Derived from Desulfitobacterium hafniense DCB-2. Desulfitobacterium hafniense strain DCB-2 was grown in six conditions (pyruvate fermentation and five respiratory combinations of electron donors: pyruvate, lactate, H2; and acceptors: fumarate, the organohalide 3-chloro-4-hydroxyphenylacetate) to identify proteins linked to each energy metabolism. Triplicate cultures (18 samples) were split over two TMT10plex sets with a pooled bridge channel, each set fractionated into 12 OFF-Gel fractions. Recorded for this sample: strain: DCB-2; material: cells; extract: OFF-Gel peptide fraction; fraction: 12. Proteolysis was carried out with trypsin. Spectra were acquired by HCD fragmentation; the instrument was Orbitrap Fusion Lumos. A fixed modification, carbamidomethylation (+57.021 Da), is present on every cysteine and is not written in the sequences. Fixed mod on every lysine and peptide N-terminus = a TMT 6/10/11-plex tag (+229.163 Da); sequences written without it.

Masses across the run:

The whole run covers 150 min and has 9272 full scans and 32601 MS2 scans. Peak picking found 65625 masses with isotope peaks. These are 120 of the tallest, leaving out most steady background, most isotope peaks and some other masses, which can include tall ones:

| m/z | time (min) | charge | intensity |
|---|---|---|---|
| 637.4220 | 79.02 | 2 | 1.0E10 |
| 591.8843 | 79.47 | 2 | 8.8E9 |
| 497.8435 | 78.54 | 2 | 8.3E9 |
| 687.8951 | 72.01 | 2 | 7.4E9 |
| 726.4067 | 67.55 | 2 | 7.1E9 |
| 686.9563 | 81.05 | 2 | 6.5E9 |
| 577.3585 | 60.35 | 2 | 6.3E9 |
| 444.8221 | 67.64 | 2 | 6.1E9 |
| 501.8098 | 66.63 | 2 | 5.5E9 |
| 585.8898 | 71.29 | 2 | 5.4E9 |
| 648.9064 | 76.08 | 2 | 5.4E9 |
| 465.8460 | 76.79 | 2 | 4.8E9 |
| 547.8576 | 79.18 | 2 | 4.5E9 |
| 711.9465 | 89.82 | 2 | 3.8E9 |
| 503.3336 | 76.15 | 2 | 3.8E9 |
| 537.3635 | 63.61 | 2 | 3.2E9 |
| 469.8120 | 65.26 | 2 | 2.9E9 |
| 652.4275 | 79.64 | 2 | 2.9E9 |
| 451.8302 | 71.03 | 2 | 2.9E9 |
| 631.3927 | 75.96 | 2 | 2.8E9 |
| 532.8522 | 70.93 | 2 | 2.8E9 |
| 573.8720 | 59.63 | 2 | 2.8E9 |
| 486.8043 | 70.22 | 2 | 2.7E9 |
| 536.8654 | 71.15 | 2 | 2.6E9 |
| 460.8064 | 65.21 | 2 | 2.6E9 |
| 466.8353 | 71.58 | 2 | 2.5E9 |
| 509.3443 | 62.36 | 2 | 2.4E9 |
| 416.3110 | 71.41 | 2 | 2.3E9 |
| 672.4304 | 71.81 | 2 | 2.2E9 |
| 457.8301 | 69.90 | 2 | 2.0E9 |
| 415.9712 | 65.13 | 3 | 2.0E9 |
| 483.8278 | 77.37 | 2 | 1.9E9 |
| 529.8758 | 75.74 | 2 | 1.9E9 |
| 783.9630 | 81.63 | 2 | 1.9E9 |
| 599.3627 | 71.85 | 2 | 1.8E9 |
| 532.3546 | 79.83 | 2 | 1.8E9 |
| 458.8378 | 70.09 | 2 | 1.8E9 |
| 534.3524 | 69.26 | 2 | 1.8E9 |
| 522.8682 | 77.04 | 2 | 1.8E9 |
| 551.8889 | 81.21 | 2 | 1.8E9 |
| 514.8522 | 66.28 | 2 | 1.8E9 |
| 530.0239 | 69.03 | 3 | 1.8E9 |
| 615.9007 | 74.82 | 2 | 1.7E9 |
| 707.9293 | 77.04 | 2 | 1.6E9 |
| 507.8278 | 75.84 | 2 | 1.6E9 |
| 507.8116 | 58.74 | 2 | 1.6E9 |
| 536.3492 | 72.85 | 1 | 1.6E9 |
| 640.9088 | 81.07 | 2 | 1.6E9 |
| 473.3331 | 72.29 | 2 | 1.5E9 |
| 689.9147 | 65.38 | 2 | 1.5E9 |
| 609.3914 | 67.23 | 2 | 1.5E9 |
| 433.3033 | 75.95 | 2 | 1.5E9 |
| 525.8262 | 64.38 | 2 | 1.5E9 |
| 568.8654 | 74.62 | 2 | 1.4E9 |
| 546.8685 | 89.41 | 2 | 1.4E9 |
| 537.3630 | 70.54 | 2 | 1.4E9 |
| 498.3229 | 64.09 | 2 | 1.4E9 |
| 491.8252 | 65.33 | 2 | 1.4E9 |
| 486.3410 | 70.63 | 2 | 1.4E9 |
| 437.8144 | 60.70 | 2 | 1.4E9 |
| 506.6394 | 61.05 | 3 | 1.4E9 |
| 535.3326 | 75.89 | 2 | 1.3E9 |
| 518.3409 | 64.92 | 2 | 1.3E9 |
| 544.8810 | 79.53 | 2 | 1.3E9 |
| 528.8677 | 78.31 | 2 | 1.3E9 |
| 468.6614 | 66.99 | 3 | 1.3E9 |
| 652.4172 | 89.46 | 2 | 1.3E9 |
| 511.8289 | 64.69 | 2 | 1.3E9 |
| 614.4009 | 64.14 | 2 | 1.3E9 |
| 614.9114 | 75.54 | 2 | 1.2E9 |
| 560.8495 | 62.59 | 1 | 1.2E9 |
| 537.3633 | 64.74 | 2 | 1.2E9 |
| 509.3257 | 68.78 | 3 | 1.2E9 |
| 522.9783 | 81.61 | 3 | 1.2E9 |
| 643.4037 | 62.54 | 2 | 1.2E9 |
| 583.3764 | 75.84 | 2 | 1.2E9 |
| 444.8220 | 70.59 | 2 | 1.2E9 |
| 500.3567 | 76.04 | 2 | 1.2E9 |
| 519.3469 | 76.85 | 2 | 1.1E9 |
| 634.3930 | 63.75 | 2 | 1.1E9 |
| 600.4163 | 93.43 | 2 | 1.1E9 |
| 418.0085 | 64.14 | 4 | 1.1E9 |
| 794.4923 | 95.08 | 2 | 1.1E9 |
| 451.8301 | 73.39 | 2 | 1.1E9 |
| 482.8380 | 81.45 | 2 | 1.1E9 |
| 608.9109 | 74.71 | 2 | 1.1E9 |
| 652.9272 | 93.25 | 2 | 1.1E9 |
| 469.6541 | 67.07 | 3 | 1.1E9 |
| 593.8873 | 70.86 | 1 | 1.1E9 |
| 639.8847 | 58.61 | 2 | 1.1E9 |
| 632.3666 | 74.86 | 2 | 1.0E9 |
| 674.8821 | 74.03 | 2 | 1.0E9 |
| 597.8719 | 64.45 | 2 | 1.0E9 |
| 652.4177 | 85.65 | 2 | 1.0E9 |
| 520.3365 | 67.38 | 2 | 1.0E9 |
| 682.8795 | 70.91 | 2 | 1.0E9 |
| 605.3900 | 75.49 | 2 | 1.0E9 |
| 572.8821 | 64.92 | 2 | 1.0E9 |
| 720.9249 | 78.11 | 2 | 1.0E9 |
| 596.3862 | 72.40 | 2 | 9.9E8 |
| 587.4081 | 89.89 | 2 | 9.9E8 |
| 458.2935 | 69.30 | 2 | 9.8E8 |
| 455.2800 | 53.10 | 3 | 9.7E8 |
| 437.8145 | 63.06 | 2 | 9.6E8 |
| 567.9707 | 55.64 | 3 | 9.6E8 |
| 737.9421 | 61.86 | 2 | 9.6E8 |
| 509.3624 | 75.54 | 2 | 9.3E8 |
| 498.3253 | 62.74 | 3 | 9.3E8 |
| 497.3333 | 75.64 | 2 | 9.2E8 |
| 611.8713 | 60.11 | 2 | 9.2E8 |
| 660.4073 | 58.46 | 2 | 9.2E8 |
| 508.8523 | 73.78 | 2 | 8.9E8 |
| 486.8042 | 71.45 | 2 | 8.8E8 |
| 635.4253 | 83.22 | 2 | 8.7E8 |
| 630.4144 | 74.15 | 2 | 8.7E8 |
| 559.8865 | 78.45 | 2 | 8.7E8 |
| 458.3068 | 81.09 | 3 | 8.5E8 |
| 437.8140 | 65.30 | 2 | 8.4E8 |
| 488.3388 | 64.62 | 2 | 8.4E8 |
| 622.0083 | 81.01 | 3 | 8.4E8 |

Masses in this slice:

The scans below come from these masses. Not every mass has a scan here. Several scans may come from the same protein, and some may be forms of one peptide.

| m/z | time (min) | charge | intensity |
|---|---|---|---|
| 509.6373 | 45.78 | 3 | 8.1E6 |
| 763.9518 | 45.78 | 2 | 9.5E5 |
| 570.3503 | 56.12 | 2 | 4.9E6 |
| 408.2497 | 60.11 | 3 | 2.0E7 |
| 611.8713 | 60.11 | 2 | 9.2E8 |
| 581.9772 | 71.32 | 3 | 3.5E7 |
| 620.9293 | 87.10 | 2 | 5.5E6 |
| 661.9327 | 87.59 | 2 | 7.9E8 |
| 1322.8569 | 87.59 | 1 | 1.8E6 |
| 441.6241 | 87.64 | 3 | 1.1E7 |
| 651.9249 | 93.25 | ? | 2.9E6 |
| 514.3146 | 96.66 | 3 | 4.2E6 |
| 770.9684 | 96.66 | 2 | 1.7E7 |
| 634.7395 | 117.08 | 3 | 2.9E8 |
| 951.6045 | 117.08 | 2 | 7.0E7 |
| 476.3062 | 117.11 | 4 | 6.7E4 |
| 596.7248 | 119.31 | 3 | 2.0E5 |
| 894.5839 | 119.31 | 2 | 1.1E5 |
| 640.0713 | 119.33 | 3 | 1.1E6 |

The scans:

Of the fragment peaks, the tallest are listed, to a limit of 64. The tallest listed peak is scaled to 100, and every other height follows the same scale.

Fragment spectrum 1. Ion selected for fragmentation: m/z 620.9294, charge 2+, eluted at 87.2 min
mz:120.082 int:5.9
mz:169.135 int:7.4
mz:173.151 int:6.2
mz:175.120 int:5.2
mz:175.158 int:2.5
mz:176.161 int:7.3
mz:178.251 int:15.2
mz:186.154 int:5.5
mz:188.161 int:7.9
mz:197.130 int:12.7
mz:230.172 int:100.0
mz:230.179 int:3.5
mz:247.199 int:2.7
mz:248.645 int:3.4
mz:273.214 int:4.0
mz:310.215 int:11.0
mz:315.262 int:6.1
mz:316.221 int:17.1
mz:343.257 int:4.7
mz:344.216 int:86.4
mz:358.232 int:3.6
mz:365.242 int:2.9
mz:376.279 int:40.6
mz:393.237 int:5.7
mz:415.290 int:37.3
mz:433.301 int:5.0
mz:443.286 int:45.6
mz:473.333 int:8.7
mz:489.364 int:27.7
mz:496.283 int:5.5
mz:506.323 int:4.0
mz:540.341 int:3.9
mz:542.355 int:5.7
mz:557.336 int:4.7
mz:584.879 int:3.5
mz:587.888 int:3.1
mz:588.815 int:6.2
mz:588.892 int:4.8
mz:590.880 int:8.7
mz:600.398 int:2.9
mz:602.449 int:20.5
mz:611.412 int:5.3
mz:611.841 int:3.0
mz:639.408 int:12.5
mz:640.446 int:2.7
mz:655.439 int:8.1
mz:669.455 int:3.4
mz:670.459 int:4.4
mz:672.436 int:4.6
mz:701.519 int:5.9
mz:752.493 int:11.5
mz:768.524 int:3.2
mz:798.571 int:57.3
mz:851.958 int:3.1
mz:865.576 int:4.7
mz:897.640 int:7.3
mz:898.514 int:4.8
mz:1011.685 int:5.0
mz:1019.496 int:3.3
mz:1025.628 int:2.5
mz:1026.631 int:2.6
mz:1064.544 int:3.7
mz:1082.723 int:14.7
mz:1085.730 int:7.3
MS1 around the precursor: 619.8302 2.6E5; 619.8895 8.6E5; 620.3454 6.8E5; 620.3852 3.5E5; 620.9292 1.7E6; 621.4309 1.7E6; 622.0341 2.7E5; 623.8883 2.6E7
Marked peaks:
230.172  intact tag
344.216  b1
798.571  y5
443.286  b2
376.279  y1
415.290  a2
489.364  y2
602.449  y3
316.221  a1
197.130  internal VP
639.408  b4
752.493  b5
310.215  internal PVI
169.135  internal VP-CO
897.640  y6
701.519  y4
611.412  a4
865.576  b6
540.341  b3
Call: NVPVIIK, 0.99
Source protein: CO dehydrogenase/acetyl-CoA synthase delta subunit, TIM barrel (Dhaf_2796, B8FXA1)

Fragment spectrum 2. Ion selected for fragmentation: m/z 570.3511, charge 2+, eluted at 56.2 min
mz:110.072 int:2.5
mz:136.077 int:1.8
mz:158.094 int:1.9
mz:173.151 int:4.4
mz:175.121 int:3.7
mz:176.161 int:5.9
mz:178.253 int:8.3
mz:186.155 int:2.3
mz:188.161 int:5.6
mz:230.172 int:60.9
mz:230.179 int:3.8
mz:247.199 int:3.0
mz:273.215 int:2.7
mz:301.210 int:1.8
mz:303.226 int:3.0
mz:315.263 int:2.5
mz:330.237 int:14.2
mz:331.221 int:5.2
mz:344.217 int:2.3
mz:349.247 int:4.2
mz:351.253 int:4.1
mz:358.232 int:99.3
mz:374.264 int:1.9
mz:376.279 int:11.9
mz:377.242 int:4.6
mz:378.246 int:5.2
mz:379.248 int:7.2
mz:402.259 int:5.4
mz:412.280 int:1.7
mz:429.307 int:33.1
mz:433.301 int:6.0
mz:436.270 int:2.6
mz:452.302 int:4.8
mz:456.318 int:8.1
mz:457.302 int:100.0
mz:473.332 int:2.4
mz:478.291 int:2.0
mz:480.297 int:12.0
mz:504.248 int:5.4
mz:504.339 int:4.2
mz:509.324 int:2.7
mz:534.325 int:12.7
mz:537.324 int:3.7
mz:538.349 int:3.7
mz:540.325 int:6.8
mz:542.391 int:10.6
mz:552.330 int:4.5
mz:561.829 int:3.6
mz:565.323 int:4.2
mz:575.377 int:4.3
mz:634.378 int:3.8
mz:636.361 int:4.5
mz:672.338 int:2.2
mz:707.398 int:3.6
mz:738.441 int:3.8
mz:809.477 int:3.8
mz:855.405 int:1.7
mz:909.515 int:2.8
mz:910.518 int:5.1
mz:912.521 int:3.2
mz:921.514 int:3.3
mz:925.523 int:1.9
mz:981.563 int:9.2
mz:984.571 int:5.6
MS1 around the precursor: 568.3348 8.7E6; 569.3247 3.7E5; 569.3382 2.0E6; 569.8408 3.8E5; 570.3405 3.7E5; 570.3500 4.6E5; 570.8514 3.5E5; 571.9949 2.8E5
Marked peaks:
230.172  intact tag
376.279  y1
433.301  y2
402.259  b2
331.221  b1
636.361  b4
575.377  y4
565.323  b3
504.339  y3
809.477  y6
738.441  y5
537.324  a3
707.398  b5
303.226  a1
374.264  a2
136.077  Y immonium
Call: TAYAAGK, 0.85
Source protein: CO dehydrogenase/acetyl-CoA synthase delta subunit, TIM barrel (Dhaf_2796, B8FXA1)

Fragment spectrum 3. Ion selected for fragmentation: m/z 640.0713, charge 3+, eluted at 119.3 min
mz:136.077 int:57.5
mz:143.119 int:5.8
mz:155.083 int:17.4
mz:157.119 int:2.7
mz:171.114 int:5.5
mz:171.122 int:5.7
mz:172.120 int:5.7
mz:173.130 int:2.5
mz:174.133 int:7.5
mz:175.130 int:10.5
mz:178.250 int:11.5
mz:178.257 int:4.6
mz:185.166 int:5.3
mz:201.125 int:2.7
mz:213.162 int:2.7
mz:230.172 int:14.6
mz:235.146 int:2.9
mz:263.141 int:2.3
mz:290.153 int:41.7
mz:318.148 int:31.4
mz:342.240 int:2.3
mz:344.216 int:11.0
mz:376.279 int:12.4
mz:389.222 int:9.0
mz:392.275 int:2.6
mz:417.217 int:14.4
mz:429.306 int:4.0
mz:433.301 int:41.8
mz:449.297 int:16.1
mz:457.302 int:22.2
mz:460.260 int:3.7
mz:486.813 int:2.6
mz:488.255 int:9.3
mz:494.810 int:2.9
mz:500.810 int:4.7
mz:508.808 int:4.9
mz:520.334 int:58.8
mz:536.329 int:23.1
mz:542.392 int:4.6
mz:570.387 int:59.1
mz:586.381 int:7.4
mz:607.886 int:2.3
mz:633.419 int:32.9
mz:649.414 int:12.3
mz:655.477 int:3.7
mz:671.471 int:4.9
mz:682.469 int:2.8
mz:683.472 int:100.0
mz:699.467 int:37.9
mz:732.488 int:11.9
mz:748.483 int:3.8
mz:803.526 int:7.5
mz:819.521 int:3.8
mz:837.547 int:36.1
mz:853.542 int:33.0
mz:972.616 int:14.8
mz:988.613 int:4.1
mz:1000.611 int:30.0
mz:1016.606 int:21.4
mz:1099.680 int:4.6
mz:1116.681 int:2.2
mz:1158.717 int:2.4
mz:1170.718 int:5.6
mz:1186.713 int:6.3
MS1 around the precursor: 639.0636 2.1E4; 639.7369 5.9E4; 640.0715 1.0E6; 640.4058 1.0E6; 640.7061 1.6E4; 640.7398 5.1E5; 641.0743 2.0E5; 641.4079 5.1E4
Marked peaks:
683.472  b4
570.387  b3
520.334  y3
136.077  Y immonium
433.301  y2
853.542  b6
633.419  y4
457.302  b2
1016.606  b7
230.172  intact tag
376.279  y1
732.488  y5
344.216  b1
803.526  y6
1186.713  b9
143.119  internal VA-CO
171.114  internal VA
185.166  internal VI-CO
542.392  a3
988.613  a7
429.306  a2
655.477  a4
235.146  internal YV-CO
213.162  internal VI
201.125  internal IS
173.130  internal IS-CO
1158.717  a9
263.141  internal YV
Call: NLIIP(+15.99)GYVAVISGK, 0.50
Source protein: CO dehydrogenase/acetyl-CoA synthase delta subunit, TIM barrel (Dhaf_2796, B8FXA1), if the peptide is right

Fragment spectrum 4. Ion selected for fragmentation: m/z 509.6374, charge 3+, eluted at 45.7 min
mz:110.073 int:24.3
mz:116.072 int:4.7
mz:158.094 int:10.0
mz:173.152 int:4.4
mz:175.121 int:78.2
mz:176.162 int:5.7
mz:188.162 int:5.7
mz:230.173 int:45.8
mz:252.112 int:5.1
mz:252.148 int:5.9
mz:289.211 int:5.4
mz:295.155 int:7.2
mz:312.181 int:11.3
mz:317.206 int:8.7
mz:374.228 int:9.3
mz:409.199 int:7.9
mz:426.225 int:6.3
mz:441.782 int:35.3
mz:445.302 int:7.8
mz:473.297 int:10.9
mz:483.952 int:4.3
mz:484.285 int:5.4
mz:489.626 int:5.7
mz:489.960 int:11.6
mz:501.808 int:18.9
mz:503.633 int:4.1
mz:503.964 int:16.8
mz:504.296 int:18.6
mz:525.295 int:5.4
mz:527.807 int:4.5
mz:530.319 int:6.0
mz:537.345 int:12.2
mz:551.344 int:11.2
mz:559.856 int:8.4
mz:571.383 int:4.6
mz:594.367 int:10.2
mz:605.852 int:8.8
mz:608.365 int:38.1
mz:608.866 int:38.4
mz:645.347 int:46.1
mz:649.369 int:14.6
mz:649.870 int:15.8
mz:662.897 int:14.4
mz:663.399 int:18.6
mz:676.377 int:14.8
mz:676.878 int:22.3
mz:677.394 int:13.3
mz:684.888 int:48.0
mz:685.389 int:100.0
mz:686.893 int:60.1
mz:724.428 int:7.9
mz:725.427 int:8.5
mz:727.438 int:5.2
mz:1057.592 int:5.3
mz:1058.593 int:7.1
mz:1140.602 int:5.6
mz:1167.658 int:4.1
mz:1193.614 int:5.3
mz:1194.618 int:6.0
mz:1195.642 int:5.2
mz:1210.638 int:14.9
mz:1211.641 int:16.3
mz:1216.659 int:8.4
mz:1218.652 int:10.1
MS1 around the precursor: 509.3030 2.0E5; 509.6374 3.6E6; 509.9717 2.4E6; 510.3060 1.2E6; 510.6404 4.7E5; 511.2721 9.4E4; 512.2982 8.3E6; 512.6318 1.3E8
Marked peaks:
175.121  y1
645.347  b5
230.173  intact tag
608.866  b8++ iso1
608.365  b8++
441.782  y5++
110.073  H immonium
501.808  b6++
504.296  parent-NH3+++ iso1
503.964  parent-NH3+++
312.181  y2
551.344  b7++
473.297  b3
158.094  y1-NH3
374.228  b2
605.852  y9++
317.206  b1
409.199  y3-NH3
445.302  a3
295.155  y2-NH3
426.225  y3
530.319  b4
525.295  y4
289.211  a1
252.112  internal NH
571.383  internal KVN
527.807  y7++
503.633  parent-H2O+++
Call: SGVGDKVNHR, 0.99
Source protein: CO dehydrogenase/acetyl-CoA synthase delta subunit, TIM barrel (Dhaf_2796, B8FXA1)

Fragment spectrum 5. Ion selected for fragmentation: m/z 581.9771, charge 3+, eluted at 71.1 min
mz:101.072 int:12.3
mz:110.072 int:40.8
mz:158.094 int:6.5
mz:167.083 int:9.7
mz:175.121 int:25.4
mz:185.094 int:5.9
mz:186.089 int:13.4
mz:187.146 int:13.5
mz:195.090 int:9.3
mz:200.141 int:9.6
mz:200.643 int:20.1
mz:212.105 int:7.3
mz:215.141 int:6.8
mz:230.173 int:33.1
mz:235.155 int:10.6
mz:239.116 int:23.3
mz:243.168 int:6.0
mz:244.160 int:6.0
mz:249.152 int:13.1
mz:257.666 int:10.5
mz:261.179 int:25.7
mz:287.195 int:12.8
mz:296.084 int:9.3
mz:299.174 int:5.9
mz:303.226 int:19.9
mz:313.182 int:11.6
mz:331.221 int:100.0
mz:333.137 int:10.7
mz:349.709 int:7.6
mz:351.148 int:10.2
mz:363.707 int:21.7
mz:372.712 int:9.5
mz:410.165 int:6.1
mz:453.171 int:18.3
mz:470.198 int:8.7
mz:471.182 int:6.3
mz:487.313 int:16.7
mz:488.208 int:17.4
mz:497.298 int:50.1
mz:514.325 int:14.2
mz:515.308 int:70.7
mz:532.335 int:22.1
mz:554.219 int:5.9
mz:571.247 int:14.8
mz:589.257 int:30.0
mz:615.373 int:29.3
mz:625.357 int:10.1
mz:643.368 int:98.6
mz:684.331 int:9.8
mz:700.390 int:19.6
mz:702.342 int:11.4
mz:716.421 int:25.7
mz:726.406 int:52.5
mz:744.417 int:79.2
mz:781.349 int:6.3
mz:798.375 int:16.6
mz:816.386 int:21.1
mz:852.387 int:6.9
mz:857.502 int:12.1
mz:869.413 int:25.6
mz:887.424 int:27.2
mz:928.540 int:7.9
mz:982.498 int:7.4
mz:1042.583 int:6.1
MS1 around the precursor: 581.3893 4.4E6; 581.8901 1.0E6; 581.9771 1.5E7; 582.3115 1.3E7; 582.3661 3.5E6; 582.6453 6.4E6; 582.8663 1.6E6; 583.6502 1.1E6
Marked peaks:
331.221  b1
643.368  b4
744.417  b5
515.308  b3
726.406  b5-H2O
497.298  b3-H2O
110.072  H immonium
230.173  intact tag
589.257  y4
615.373  a4
887.424  y7
716.421  a5
869.413  y7-H2O
175.121  y1
816.386  y6
303.226  a1
488.208  y3
487.313  a3
798.375  y6-H2O
571.247  y4-H2O
187.146  internal TL-CO
186.089  internal AN
101.072  Q immonium
857.502  b6
702.342  y5
625.357  b4-H2O
684.331  y5-H2O
167.083  internal PS-H2O
470.198  y3-H2O
928.540  b7
982.498  y8-H2O
215.141  internal TL
158.094  y1-NH3
471.182  y3-NH3
1042.583  b8
185.094  internal PS
299.174  internal LAN
Call: TPSQTLANLTH(+15.99)CR, 0.75
Source protein: CO dehydrogenase/acetyl-CoA synthase delta subunit, TIM barrel (Dhaf_2796, B8FXA1), if the peptide is right

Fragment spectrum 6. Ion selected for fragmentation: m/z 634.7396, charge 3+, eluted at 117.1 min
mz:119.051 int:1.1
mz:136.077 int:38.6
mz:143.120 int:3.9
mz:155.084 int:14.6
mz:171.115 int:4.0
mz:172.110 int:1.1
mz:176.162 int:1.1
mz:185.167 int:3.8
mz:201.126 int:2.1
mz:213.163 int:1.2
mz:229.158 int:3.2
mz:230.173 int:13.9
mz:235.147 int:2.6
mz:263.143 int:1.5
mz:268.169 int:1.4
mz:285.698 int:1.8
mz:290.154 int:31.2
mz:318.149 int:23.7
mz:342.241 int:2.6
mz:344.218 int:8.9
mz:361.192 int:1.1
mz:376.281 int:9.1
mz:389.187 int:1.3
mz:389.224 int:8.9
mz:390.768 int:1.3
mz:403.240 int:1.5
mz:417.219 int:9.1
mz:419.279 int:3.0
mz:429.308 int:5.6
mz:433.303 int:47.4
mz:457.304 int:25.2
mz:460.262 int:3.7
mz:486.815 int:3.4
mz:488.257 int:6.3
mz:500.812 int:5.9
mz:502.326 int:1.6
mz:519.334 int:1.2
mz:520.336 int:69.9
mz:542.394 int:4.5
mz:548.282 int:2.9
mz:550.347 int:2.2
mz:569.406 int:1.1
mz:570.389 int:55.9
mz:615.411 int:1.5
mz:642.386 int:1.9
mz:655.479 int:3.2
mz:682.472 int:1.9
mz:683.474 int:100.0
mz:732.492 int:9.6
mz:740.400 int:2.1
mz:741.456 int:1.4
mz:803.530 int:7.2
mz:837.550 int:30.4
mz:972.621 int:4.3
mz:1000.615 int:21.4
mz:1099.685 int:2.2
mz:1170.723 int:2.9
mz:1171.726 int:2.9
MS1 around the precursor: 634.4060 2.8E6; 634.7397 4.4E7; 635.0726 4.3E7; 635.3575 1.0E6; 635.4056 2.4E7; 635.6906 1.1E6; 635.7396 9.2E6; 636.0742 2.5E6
Marked peaks:
683.474  b4
520.336  y3
570.389  b3
433.303  y2
136.077  Y immonium
837.550  b6
457.304  b2
318.149  internal PGY
1000.615  b7
155.084  internal PG
230.173  intact tag
732.492  y5
417.219  internal PGYV
376.281  y1
344.218  b1
803.530  y6
488.257  internal PGYVA
429.308  a2
542.394  a3
972.621  a7
171.115  internal VA
143.120  internal VA-CO
185.167  internal VI-CO
655.479  a4
1171.726  b9 iso1
1170.723  b9
235.147  internal YV-CO
1099.685  b8
201.126  internal IS
502.326  y3-H2O
263.143  internal YV
615.411  y4-H2O
268.169  internal IPG
213.163  internal VI
Call: NLIIPGYVAVISGK, 0.99
Source protein: CO dehydrogenase/acetyl-CoA synthase delta subunit, TIM barrel (Dhaf_2796, B8FXA1)

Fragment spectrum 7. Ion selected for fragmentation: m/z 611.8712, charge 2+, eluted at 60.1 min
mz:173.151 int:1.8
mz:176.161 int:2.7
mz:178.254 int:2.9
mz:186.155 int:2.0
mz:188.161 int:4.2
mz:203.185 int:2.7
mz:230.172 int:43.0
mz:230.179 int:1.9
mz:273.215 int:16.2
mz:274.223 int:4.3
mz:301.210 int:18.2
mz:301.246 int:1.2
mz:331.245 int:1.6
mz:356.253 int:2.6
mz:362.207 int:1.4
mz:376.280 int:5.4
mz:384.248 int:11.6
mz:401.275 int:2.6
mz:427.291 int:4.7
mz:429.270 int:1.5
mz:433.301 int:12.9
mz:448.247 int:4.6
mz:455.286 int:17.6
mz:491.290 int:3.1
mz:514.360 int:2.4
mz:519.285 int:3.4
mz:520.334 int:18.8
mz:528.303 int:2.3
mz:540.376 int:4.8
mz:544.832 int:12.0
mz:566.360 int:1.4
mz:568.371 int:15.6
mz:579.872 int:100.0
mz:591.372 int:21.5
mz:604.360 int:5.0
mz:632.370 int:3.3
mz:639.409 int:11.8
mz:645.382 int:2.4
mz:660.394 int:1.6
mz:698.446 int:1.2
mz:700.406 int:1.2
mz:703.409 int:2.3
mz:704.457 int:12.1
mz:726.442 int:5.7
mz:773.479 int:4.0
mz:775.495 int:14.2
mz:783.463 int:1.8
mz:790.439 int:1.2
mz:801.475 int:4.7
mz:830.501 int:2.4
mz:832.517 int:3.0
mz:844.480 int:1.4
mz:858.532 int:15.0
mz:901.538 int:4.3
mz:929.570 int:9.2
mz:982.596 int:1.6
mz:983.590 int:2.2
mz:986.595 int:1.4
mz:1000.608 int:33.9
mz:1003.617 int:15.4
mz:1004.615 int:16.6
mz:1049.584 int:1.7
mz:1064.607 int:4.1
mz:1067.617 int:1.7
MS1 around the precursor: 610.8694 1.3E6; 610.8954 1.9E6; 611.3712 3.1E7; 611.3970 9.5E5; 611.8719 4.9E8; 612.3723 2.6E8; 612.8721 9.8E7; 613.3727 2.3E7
Marked peaks:
579.872  parent-CH4SO++
230.172  intact tag
591.372  y4
520.334  y3
301.210  b1
455.286  b3-CH4SO
273.215  a1
568.371  b4-CH4SO
858.532  y7-CH4SO
775.495  y6
433.301  y2
704.457  y5
639.409  b5-CH4SO
384.248  b2-CH4SO
726.442  b6-CH4SO
376.280  y1
448.247  b2
519.285  b3
632.370  b4
491.290  a3
703.409  b5
783.463  b7-CH4SO
790.439  b6
Call: AM(+15.99)ALASGK, 0.99
Source protein: CO dehydrogenase/acetyl-CoA synthase delta subunit, TIM barrel (Dhaf_2796, B8FXA1)

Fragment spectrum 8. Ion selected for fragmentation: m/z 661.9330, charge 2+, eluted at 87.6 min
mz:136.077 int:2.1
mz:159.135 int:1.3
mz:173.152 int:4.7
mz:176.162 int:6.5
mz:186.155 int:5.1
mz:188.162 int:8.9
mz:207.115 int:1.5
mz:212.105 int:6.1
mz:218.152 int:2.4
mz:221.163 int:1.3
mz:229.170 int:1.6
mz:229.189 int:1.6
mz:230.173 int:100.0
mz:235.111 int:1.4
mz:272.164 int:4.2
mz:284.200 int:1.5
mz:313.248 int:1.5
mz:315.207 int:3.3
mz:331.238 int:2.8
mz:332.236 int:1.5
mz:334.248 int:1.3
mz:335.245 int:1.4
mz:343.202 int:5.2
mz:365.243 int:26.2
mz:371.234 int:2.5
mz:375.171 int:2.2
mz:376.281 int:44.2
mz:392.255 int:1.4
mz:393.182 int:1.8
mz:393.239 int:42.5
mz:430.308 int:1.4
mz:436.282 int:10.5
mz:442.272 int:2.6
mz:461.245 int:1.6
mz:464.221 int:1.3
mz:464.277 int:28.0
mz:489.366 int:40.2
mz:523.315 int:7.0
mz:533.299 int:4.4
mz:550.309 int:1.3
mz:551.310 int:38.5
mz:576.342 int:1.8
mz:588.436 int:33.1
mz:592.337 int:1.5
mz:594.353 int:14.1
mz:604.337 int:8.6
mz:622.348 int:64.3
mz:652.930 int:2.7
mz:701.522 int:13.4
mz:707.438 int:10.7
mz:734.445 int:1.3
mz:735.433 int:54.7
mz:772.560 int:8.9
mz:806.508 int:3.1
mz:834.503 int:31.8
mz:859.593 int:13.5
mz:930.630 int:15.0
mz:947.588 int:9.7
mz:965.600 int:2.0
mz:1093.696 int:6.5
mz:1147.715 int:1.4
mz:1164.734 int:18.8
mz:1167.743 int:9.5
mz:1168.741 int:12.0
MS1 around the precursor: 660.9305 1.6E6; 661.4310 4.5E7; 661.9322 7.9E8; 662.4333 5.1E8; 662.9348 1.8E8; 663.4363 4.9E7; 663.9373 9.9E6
Marked peaks:
230.173  intact tag
622.348  b4
735.433  b5
376.281  y1
393.239  b1
489.366  y2
551.310  b3
588.436  y3
834.503  b6
464.277  b2
365.243  a1
930.630  y7
594.353  a4
859.593  y6
701.522  y4
707.438  a5
436.282  a2
947.588  b7
772.560  y5
604.337  b4-H2O
523.315  a3
343.202  internal ASAI
533.299  b3-H2O
272.164  internal SAI
806.508  a6
652.930  parent-H2O++
371.234  internal SAIV
136.077  Y immonium
284.200  internal AIV
Call: YASAIVLK, 0.99
Source protein: CO dehydrogenase/acetyl-CoA synthase delta subunit, TIM barrel (Dhaf_2796, B8FXA1)

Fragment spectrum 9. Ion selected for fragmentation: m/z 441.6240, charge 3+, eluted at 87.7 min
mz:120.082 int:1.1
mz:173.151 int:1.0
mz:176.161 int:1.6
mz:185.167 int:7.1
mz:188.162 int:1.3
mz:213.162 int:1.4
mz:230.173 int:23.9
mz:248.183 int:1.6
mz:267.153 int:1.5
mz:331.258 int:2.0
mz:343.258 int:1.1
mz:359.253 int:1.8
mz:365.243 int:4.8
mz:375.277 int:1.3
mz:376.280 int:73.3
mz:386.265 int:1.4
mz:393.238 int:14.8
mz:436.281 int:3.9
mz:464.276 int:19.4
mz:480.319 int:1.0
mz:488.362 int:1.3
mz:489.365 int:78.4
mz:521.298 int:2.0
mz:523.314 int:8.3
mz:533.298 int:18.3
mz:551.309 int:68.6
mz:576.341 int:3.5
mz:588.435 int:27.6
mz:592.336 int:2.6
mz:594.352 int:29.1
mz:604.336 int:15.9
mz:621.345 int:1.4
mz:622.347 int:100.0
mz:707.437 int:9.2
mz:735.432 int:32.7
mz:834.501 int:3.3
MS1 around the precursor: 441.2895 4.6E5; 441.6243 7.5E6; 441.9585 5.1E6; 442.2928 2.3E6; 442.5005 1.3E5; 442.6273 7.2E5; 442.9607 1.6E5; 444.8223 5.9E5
Same neutral mass as scan 8, at another charge and at about the same time. Shared peaks include that scan's b2, b3, b4, b5, b6, y1, y2 and y3.
Marked peaks:
622.347  b4
489.365  y2
376.280  y1
551.309  b3
735.432  b5
594.352  a4
588.435  y3
230.173  intact tag
464.276  b2
533.298  b3-H2O
604.336  b4-H2O
393.238  b1
707.437  a5
523.314  a3
185.167  internal IV-CO
365.243  a1
436.281  a2
834.501  b6
359.253  y1-NH3
213.162  internal IV
Call: YASAIVLK, 0.99
Source protein: CO dehydrogenase/acetyl-CoA synthase delta subunit, TIM barrel (Dhaf_2796, B8FXA1)

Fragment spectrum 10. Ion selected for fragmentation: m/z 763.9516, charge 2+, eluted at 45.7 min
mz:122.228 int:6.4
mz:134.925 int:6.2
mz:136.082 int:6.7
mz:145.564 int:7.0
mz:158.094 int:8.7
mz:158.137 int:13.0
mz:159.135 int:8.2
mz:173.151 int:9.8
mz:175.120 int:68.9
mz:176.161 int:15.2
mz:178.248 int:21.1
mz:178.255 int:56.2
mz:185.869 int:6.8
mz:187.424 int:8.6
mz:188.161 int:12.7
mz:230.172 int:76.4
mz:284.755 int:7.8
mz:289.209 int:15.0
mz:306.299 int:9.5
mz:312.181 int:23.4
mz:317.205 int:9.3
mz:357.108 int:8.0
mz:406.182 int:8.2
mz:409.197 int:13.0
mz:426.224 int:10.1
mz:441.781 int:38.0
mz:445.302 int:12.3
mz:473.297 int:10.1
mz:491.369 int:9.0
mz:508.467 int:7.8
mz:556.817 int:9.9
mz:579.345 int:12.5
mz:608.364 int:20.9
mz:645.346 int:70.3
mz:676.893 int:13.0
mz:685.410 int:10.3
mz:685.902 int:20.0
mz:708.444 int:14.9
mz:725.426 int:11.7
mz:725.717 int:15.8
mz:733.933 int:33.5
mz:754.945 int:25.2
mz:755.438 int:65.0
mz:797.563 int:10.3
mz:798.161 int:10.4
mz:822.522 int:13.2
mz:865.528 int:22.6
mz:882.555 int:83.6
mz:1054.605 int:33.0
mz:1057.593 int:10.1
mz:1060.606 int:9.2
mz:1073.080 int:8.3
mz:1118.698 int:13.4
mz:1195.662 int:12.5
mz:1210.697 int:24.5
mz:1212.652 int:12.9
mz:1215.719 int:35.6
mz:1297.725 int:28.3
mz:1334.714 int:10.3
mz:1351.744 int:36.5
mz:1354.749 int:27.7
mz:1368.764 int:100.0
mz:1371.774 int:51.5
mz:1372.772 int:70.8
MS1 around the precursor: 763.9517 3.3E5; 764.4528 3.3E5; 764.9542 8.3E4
Same neutral mass as scan 4, at another charge and at about the same time. The peaks in common include scan 4's b1, b3, b5, b8++, y1, y2, y3 and y5++.
Marked peaks:
882.555  y5
230.172  intact tag
645.346  b5
175.120  y1
755.438  parent-NH3++
441.781  y5++
1215.719  b8
1054.605  y7
754.945  parent-H2O++
1210.697  y9
312.181  y2
865.528  y5-NH3
608.364  b8++
289.209  a1
708.444  internal KVNH
676.893  b9++
409.197  y3-NH3
445.302  a3
473.297  b3
426.224  y3
317.205  b1
158.094  y1-NH3
Call: SGVGDKVNHR, 0.99
Source protein: CO dehydrogenase/acetyl-CoA synthase delta subunit, TIM barrel (Dhaf_2796, B8FXA1)

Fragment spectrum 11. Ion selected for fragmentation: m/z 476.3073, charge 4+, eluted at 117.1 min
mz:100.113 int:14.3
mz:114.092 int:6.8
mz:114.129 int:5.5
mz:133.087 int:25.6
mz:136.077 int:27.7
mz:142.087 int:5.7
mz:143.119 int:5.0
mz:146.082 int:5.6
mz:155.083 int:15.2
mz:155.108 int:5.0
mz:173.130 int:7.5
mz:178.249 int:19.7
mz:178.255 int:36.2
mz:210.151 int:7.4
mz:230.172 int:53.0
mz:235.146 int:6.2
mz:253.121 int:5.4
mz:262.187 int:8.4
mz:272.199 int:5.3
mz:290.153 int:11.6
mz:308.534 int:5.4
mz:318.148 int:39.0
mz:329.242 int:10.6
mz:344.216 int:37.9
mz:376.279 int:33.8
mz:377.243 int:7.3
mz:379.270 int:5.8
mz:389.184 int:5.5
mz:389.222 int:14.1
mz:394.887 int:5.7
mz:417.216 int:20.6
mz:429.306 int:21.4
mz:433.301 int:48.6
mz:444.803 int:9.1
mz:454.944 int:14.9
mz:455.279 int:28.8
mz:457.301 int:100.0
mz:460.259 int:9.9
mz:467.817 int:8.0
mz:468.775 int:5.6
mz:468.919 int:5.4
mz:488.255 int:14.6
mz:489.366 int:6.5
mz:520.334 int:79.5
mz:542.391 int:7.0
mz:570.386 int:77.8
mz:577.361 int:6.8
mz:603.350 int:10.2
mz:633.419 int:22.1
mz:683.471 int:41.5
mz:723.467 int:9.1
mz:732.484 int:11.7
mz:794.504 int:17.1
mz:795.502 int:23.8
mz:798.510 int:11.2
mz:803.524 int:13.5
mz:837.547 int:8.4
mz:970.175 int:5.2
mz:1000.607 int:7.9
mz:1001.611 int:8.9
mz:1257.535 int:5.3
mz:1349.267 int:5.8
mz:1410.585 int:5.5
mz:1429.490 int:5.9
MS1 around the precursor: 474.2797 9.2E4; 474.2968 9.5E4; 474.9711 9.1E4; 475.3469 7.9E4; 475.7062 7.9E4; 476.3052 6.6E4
Same neutral mass as scan 6, at another charge and at about the same time. The peaks in common include that scan's b4, b6, b7, y1, y2, y3, y5 and y6.
Marked peaks:
457.301  b2
520.334  y3
570.386  b3
230.172  intact tag
433.301  y2
683.471  b4
318.148  internal PGY
344.216  b1
376.279  y1
136.077  Y immonium
633.419  y4
429.306  a2
417.216  internal PGYV
155.083  internal PG
488.255  internal PGYVA
803.524  y6
732.484  y5
1001.611  b7 iso1
837.547  b6
1000.607  b7
542.391  a3
Call: NLIIPGYVAVISGK, 0.99
Source protein: CO dehydrogenase/acetyl-CoA synthase delta subunit, TIM barrel (Dhaf_2796, B8FXA1)

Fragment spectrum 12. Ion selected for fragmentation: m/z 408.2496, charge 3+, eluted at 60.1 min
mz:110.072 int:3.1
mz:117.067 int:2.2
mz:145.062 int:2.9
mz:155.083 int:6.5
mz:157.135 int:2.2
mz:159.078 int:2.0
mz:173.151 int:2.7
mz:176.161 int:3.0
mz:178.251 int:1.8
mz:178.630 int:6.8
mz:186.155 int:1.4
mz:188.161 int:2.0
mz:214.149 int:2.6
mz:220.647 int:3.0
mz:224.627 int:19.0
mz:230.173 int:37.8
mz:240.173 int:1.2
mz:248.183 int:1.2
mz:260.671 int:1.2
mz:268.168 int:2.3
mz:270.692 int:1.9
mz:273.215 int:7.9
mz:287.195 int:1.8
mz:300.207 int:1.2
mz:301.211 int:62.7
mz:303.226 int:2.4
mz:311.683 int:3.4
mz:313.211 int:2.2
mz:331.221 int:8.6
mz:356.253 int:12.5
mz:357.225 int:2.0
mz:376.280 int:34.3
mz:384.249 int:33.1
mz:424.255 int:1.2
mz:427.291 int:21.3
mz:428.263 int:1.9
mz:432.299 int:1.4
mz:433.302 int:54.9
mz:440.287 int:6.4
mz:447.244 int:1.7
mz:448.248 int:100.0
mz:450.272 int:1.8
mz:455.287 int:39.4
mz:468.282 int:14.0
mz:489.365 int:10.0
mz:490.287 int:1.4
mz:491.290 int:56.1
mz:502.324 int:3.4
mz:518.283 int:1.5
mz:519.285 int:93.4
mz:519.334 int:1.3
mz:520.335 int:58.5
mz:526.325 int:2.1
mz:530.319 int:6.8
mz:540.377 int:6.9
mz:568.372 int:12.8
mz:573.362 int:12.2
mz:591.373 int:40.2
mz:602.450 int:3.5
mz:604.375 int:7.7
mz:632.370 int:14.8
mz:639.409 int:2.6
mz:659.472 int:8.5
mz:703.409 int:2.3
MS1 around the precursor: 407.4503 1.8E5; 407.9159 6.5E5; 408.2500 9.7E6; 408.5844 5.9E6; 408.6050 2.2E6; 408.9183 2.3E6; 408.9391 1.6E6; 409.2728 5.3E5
Same neutral mass as scan 7, in a different charge state and at about the same time. Shared peaks include scan 7's b2, b3, b4, b5, y1, y2, y3 and y4.
Marked peaks:
448.248  b2
519.285  b3
301.211  b1
520.335  y3
491.290  a3
433.302  y2
591.373  y4
455.287  b3-CH4SO
230.173  intact tag
376.280  y1
384.249  b2-CH4SO
632.370  b4
568.372  b4-CH4SO
573.362  y4-H2O
273.215  a1
604.375  a4
502.324  y3-H2O
145.062  internal SG
639.409  b5-CH4SO
703.409  b5
117.067  internal SG-CO
159.078  internal AS
260.671  y3++
Call: AM(+15.99)ALASGK, 0.99
Source protein: CO dehydrogenase/acetyl-CoA synthase delta subunit, TIM barrel (Dhaf_2796, B8FXA1)

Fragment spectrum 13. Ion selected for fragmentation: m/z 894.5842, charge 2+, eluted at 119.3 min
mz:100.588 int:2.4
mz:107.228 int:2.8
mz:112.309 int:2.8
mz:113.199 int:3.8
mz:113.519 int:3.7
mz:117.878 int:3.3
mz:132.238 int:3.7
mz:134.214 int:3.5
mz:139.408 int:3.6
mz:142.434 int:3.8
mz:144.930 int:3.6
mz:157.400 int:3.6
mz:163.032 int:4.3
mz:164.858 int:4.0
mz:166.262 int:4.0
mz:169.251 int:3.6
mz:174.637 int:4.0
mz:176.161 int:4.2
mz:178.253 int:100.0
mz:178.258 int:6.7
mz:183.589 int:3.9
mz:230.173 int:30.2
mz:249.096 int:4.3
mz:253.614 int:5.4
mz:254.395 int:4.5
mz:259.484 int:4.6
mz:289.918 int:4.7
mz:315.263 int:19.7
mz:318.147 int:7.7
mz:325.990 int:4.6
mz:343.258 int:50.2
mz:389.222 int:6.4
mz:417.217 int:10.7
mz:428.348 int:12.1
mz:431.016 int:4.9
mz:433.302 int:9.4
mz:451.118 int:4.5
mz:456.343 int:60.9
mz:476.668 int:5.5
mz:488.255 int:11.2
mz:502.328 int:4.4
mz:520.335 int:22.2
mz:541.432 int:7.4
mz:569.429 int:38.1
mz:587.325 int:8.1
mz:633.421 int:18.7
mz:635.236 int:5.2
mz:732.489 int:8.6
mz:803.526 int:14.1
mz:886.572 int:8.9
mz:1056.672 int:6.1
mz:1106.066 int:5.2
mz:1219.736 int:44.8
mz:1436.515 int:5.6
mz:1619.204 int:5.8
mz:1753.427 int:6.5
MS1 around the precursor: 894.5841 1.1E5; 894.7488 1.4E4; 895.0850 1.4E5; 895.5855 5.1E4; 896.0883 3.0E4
Compared with scan 6, the neutral mass is about 114.04 Da lighter. The peaks in common include scan 6's y2, y3, y5 and y6. Moved by the same mass: scan 6's b2 to 343.258 (b1 here), b3 to 456.343 (b2 here), b4 to 569.429 (b3 here), b7 to 886.572 (b6 here), b9 to 1056.672 (b8 here).
Marked peaks:
456.343  b2
343.258  b1
1219.736  y10
569.429  b3
230.173  intact tag
520.335  y3
315.263  a1
633.421  y4
803.526  y6
428.348  a2
488.255  internal PGYVA
417.217  internal PGYV
433.302  y2
886.572  b6
732.489  y5
587.325  internal PGYVAV
318.147  internal PGY
541.432  a3
1056.672  b8
502.328  y3-H2O
Call: LIIPGYVAVISGK, 0.99
Source protein: CO dehydrogenase/acetyl-CoA synthase delta subunit, TIM barrel (Dhaf_2796, B8FXA1)

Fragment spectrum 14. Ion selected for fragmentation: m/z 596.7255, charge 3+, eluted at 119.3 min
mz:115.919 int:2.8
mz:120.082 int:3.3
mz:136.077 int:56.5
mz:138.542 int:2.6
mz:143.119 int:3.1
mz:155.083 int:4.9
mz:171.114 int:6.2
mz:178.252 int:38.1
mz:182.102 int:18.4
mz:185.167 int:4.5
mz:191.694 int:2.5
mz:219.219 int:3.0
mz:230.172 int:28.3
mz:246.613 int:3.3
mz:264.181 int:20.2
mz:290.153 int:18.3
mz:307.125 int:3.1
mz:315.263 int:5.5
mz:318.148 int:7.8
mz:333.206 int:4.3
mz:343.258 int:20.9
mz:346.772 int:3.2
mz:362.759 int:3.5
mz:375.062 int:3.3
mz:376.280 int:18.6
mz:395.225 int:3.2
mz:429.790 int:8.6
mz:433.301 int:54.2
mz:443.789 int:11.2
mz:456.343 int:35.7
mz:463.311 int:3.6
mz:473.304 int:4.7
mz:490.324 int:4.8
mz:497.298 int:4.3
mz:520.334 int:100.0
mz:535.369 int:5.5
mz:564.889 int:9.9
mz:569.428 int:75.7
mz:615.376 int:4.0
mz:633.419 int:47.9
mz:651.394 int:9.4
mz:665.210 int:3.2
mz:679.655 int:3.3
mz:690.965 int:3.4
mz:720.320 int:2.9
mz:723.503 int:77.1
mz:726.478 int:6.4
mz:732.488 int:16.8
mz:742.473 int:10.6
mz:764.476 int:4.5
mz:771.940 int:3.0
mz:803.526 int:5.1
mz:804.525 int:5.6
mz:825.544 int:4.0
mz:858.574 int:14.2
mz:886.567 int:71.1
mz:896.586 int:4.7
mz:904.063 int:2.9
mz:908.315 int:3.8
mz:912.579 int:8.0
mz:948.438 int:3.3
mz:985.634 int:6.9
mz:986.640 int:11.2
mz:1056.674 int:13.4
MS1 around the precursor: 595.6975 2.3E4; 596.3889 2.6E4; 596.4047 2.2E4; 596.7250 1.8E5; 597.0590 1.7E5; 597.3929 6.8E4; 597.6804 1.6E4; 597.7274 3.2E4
Same neutral mass as scan 13, at another charge and at about the same time. Recurring here: scan 13's b3, b6, b8, y2, y3, y4, y5 and y6.
Marked peaks:
520.334  y3
723.503  b5
569.428  b3
886.567  b6
136.077  Y immonium
433.301  y2
633.419  y4
456.343  b2
230.172  intact tag
343.258  b1
376.280  y1
732.488  y5
858.574  a6
1056.674  b8
318.148  internal PGY
985.634  b7
171.114  internal VA
315.263  a1
803.526  y6
155.083  internal PG
143.119  internal VA-CO
Call: LIIPGYVAVISGK, 0.99
Source protein: CO dehydrogenase/acetyl-CoA synthase delta subunit, TIM barrel (Dhaf_2796, B8FXA1)

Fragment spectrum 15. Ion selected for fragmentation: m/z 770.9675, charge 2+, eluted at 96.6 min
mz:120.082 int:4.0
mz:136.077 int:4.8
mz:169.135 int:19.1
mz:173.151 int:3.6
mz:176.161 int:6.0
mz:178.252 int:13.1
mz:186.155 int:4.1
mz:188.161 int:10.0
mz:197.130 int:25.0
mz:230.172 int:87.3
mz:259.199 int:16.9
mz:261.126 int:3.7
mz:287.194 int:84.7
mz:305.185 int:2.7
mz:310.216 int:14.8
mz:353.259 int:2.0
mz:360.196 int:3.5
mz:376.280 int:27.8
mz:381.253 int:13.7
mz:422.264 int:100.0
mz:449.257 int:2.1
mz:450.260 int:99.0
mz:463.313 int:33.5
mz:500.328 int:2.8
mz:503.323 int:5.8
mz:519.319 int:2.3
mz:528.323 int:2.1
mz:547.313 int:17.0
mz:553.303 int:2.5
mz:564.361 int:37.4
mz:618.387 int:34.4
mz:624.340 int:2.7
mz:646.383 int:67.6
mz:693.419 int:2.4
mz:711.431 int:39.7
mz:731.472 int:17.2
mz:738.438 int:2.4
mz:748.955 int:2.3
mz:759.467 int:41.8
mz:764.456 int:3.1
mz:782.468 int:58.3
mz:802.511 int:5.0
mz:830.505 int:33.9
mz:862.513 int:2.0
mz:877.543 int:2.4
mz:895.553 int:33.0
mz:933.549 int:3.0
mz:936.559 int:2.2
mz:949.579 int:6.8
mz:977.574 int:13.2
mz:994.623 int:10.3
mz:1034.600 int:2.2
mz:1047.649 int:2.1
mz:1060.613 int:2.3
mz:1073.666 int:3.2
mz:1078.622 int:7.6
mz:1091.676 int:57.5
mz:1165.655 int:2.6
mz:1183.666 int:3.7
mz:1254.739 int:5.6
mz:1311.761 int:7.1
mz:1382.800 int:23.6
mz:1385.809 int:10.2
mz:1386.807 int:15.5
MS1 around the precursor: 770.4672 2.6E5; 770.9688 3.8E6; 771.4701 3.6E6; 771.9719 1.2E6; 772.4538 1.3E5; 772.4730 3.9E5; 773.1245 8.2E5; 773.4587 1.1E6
Marked peaks:
422.264  a2
450.260  b2
230.172  intact tag
287.194  b1
646.383  b4
782.468  y5
1091.676  y8
759.467  b5
711.431  y4
564.361  y3
618.387  a4
830.505  b6
463.313  y2
895.553  y6
376.280  y1
197.130  internal PV
169.135  internal PV-CO
731.472  a5
547.313  b3
259.199  a1
310.216  internal PVI
381.253  internal PVIA
977.574  b7
994.623  y7
1078.622  b8
949.579  a7
1254.739  y9
802.511  a6
136.077  Y immonium
120.082  F immonium
261.126  internal YP
360.196  internal YPV
1073.666  y8-H2O
764.456  y5-H2O
1165.655  b9
693.419  y4-H2O
877.543  y6-H2O
519.319  a3
1060.613  b8-H2O
528.323  internal PVIAF
Call: GYPVIAFTSK, 0.99
Source protein: CO dehydrogenase/acetyl-CoA synthase delta subunit, TIM barrel (Dhaf_2796, B8FXA1)

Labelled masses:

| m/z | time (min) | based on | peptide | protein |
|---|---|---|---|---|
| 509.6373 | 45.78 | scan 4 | SGVGDKVNHR | CO dehydrogenase/acetyl-CoA synthase delta subunit, TIM barrel (B8FXA1) |
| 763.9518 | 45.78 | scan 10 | SGVGDKVNHR | CO dehydrogenase/acetyl-CoA synthase delta subunit, TIM barrel (B8FXA1) |
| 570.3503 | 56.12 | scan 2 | TAYAAGK | CO dehydrogenase/acetyl-CoA synthase delta subunit, TIM barrel (B8FXA1) |
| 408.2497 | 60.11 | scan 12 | AM(+15.99)ALASGK | CO dehydrogenase/acetyl-CoA synthase delta subunit, TIM barrel (B8FXA1) |
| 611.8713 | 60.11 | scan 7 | AM(+15.99)ALASGK | CO dehydrogenase/acetyl-CoA synthase delta subunit, TIM barrel (B8FXA1) |
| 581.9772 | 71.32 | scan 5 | TPSQTLANLTH(+15.99)CR (uncertain) | CO dehydrogenase/acetyl-CoA synthase delta subunit, TIM barrel (B8FXA1), if the peptide is right |
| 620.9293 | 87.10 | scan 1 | NVPVIIK | CO dehydrogenase/acetyl-CoA synthase delta subunit, TIM barrel (B8FXA1) |
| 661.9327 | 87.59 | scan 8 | YASAIVLK | CO dehydrogenase/acetyl-CoA synthase delta subunit, TIM barrel (B8FXA1) |
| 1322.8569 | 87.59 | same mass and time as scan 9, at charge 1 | YASAIVLK | CO dehydrogenase/acetyl-CoA synthase delta subunit, TIM barrel (B8FXA1) |
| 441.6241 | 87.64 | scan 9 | YASAIVLK | CO dehydrogenase/acetyl-CoA synthase delta subunit, TIM barrel (B8FXA1) |
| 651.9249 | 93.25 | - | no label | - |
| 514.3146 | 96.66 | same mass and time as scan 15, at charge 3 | GYPVIAFTSK | CO dehydrogenase/acetyl-CoA synthase delta subunit, TIM barrel (B8FXA1) |
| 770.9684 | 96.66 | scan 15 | GYPVIAFTSK | CO dehydrogenase/acetyl-CoA synthase delta subunit, TIM barrel (B8FXA1) |
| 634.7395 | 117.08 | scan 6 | NLIIPGYVAVISGK | CO dehydrogenase/acetyl-CoA synthase delta subunit, TIM barrel (B8FXA1) |
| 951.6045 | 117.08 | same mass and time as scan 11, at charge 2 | NLIIPGYVAVISGK | CO dehydrogenase/acetyl-CoA synthase delta subunit, TIM barrel (B8FXA1) |
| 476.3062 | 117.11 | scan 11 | NLIIPGYVAVISGK | CO dehydrogenase/acetyl-CoA synthase delta subunit, TIM barrel (B8FXA1) |
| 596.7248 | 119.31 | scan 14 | LIIPGYVAVISGK | CO dehydrogenase/acetyl-CoA synthase delta subunit, TIM barrel (B8FXA1) |
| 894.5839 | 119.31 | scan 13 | LIIPGYVAVISGK | CO dehydrogenase/acetyl-CoA synthase delta subunit, TIM barrel (B8FXA1) |
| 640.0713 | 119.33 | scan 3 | NLIIP(+15.99)GYVAVISGK (only a guess) | CO dehydrogenase/acetyl-CoA synthase delta subunit, TIM barrel (B8FXA1), if the peptide is right |

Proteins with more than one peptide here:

- Scans 1, 2, 4, 6, 7, 8, 9, 10, 11, 12, 13, 14 and 15: 8 peptides of CO dehydrogenase/acetyl-CoA synthase delta subunit, TIM barrel (Dhaf_2796, B8FXA1). These scans cover residues 29-36, 198-204, 258-267, 284-291, 372-378 and 391-414 of its 440 residues. Scans 3 and 5 may belong here too.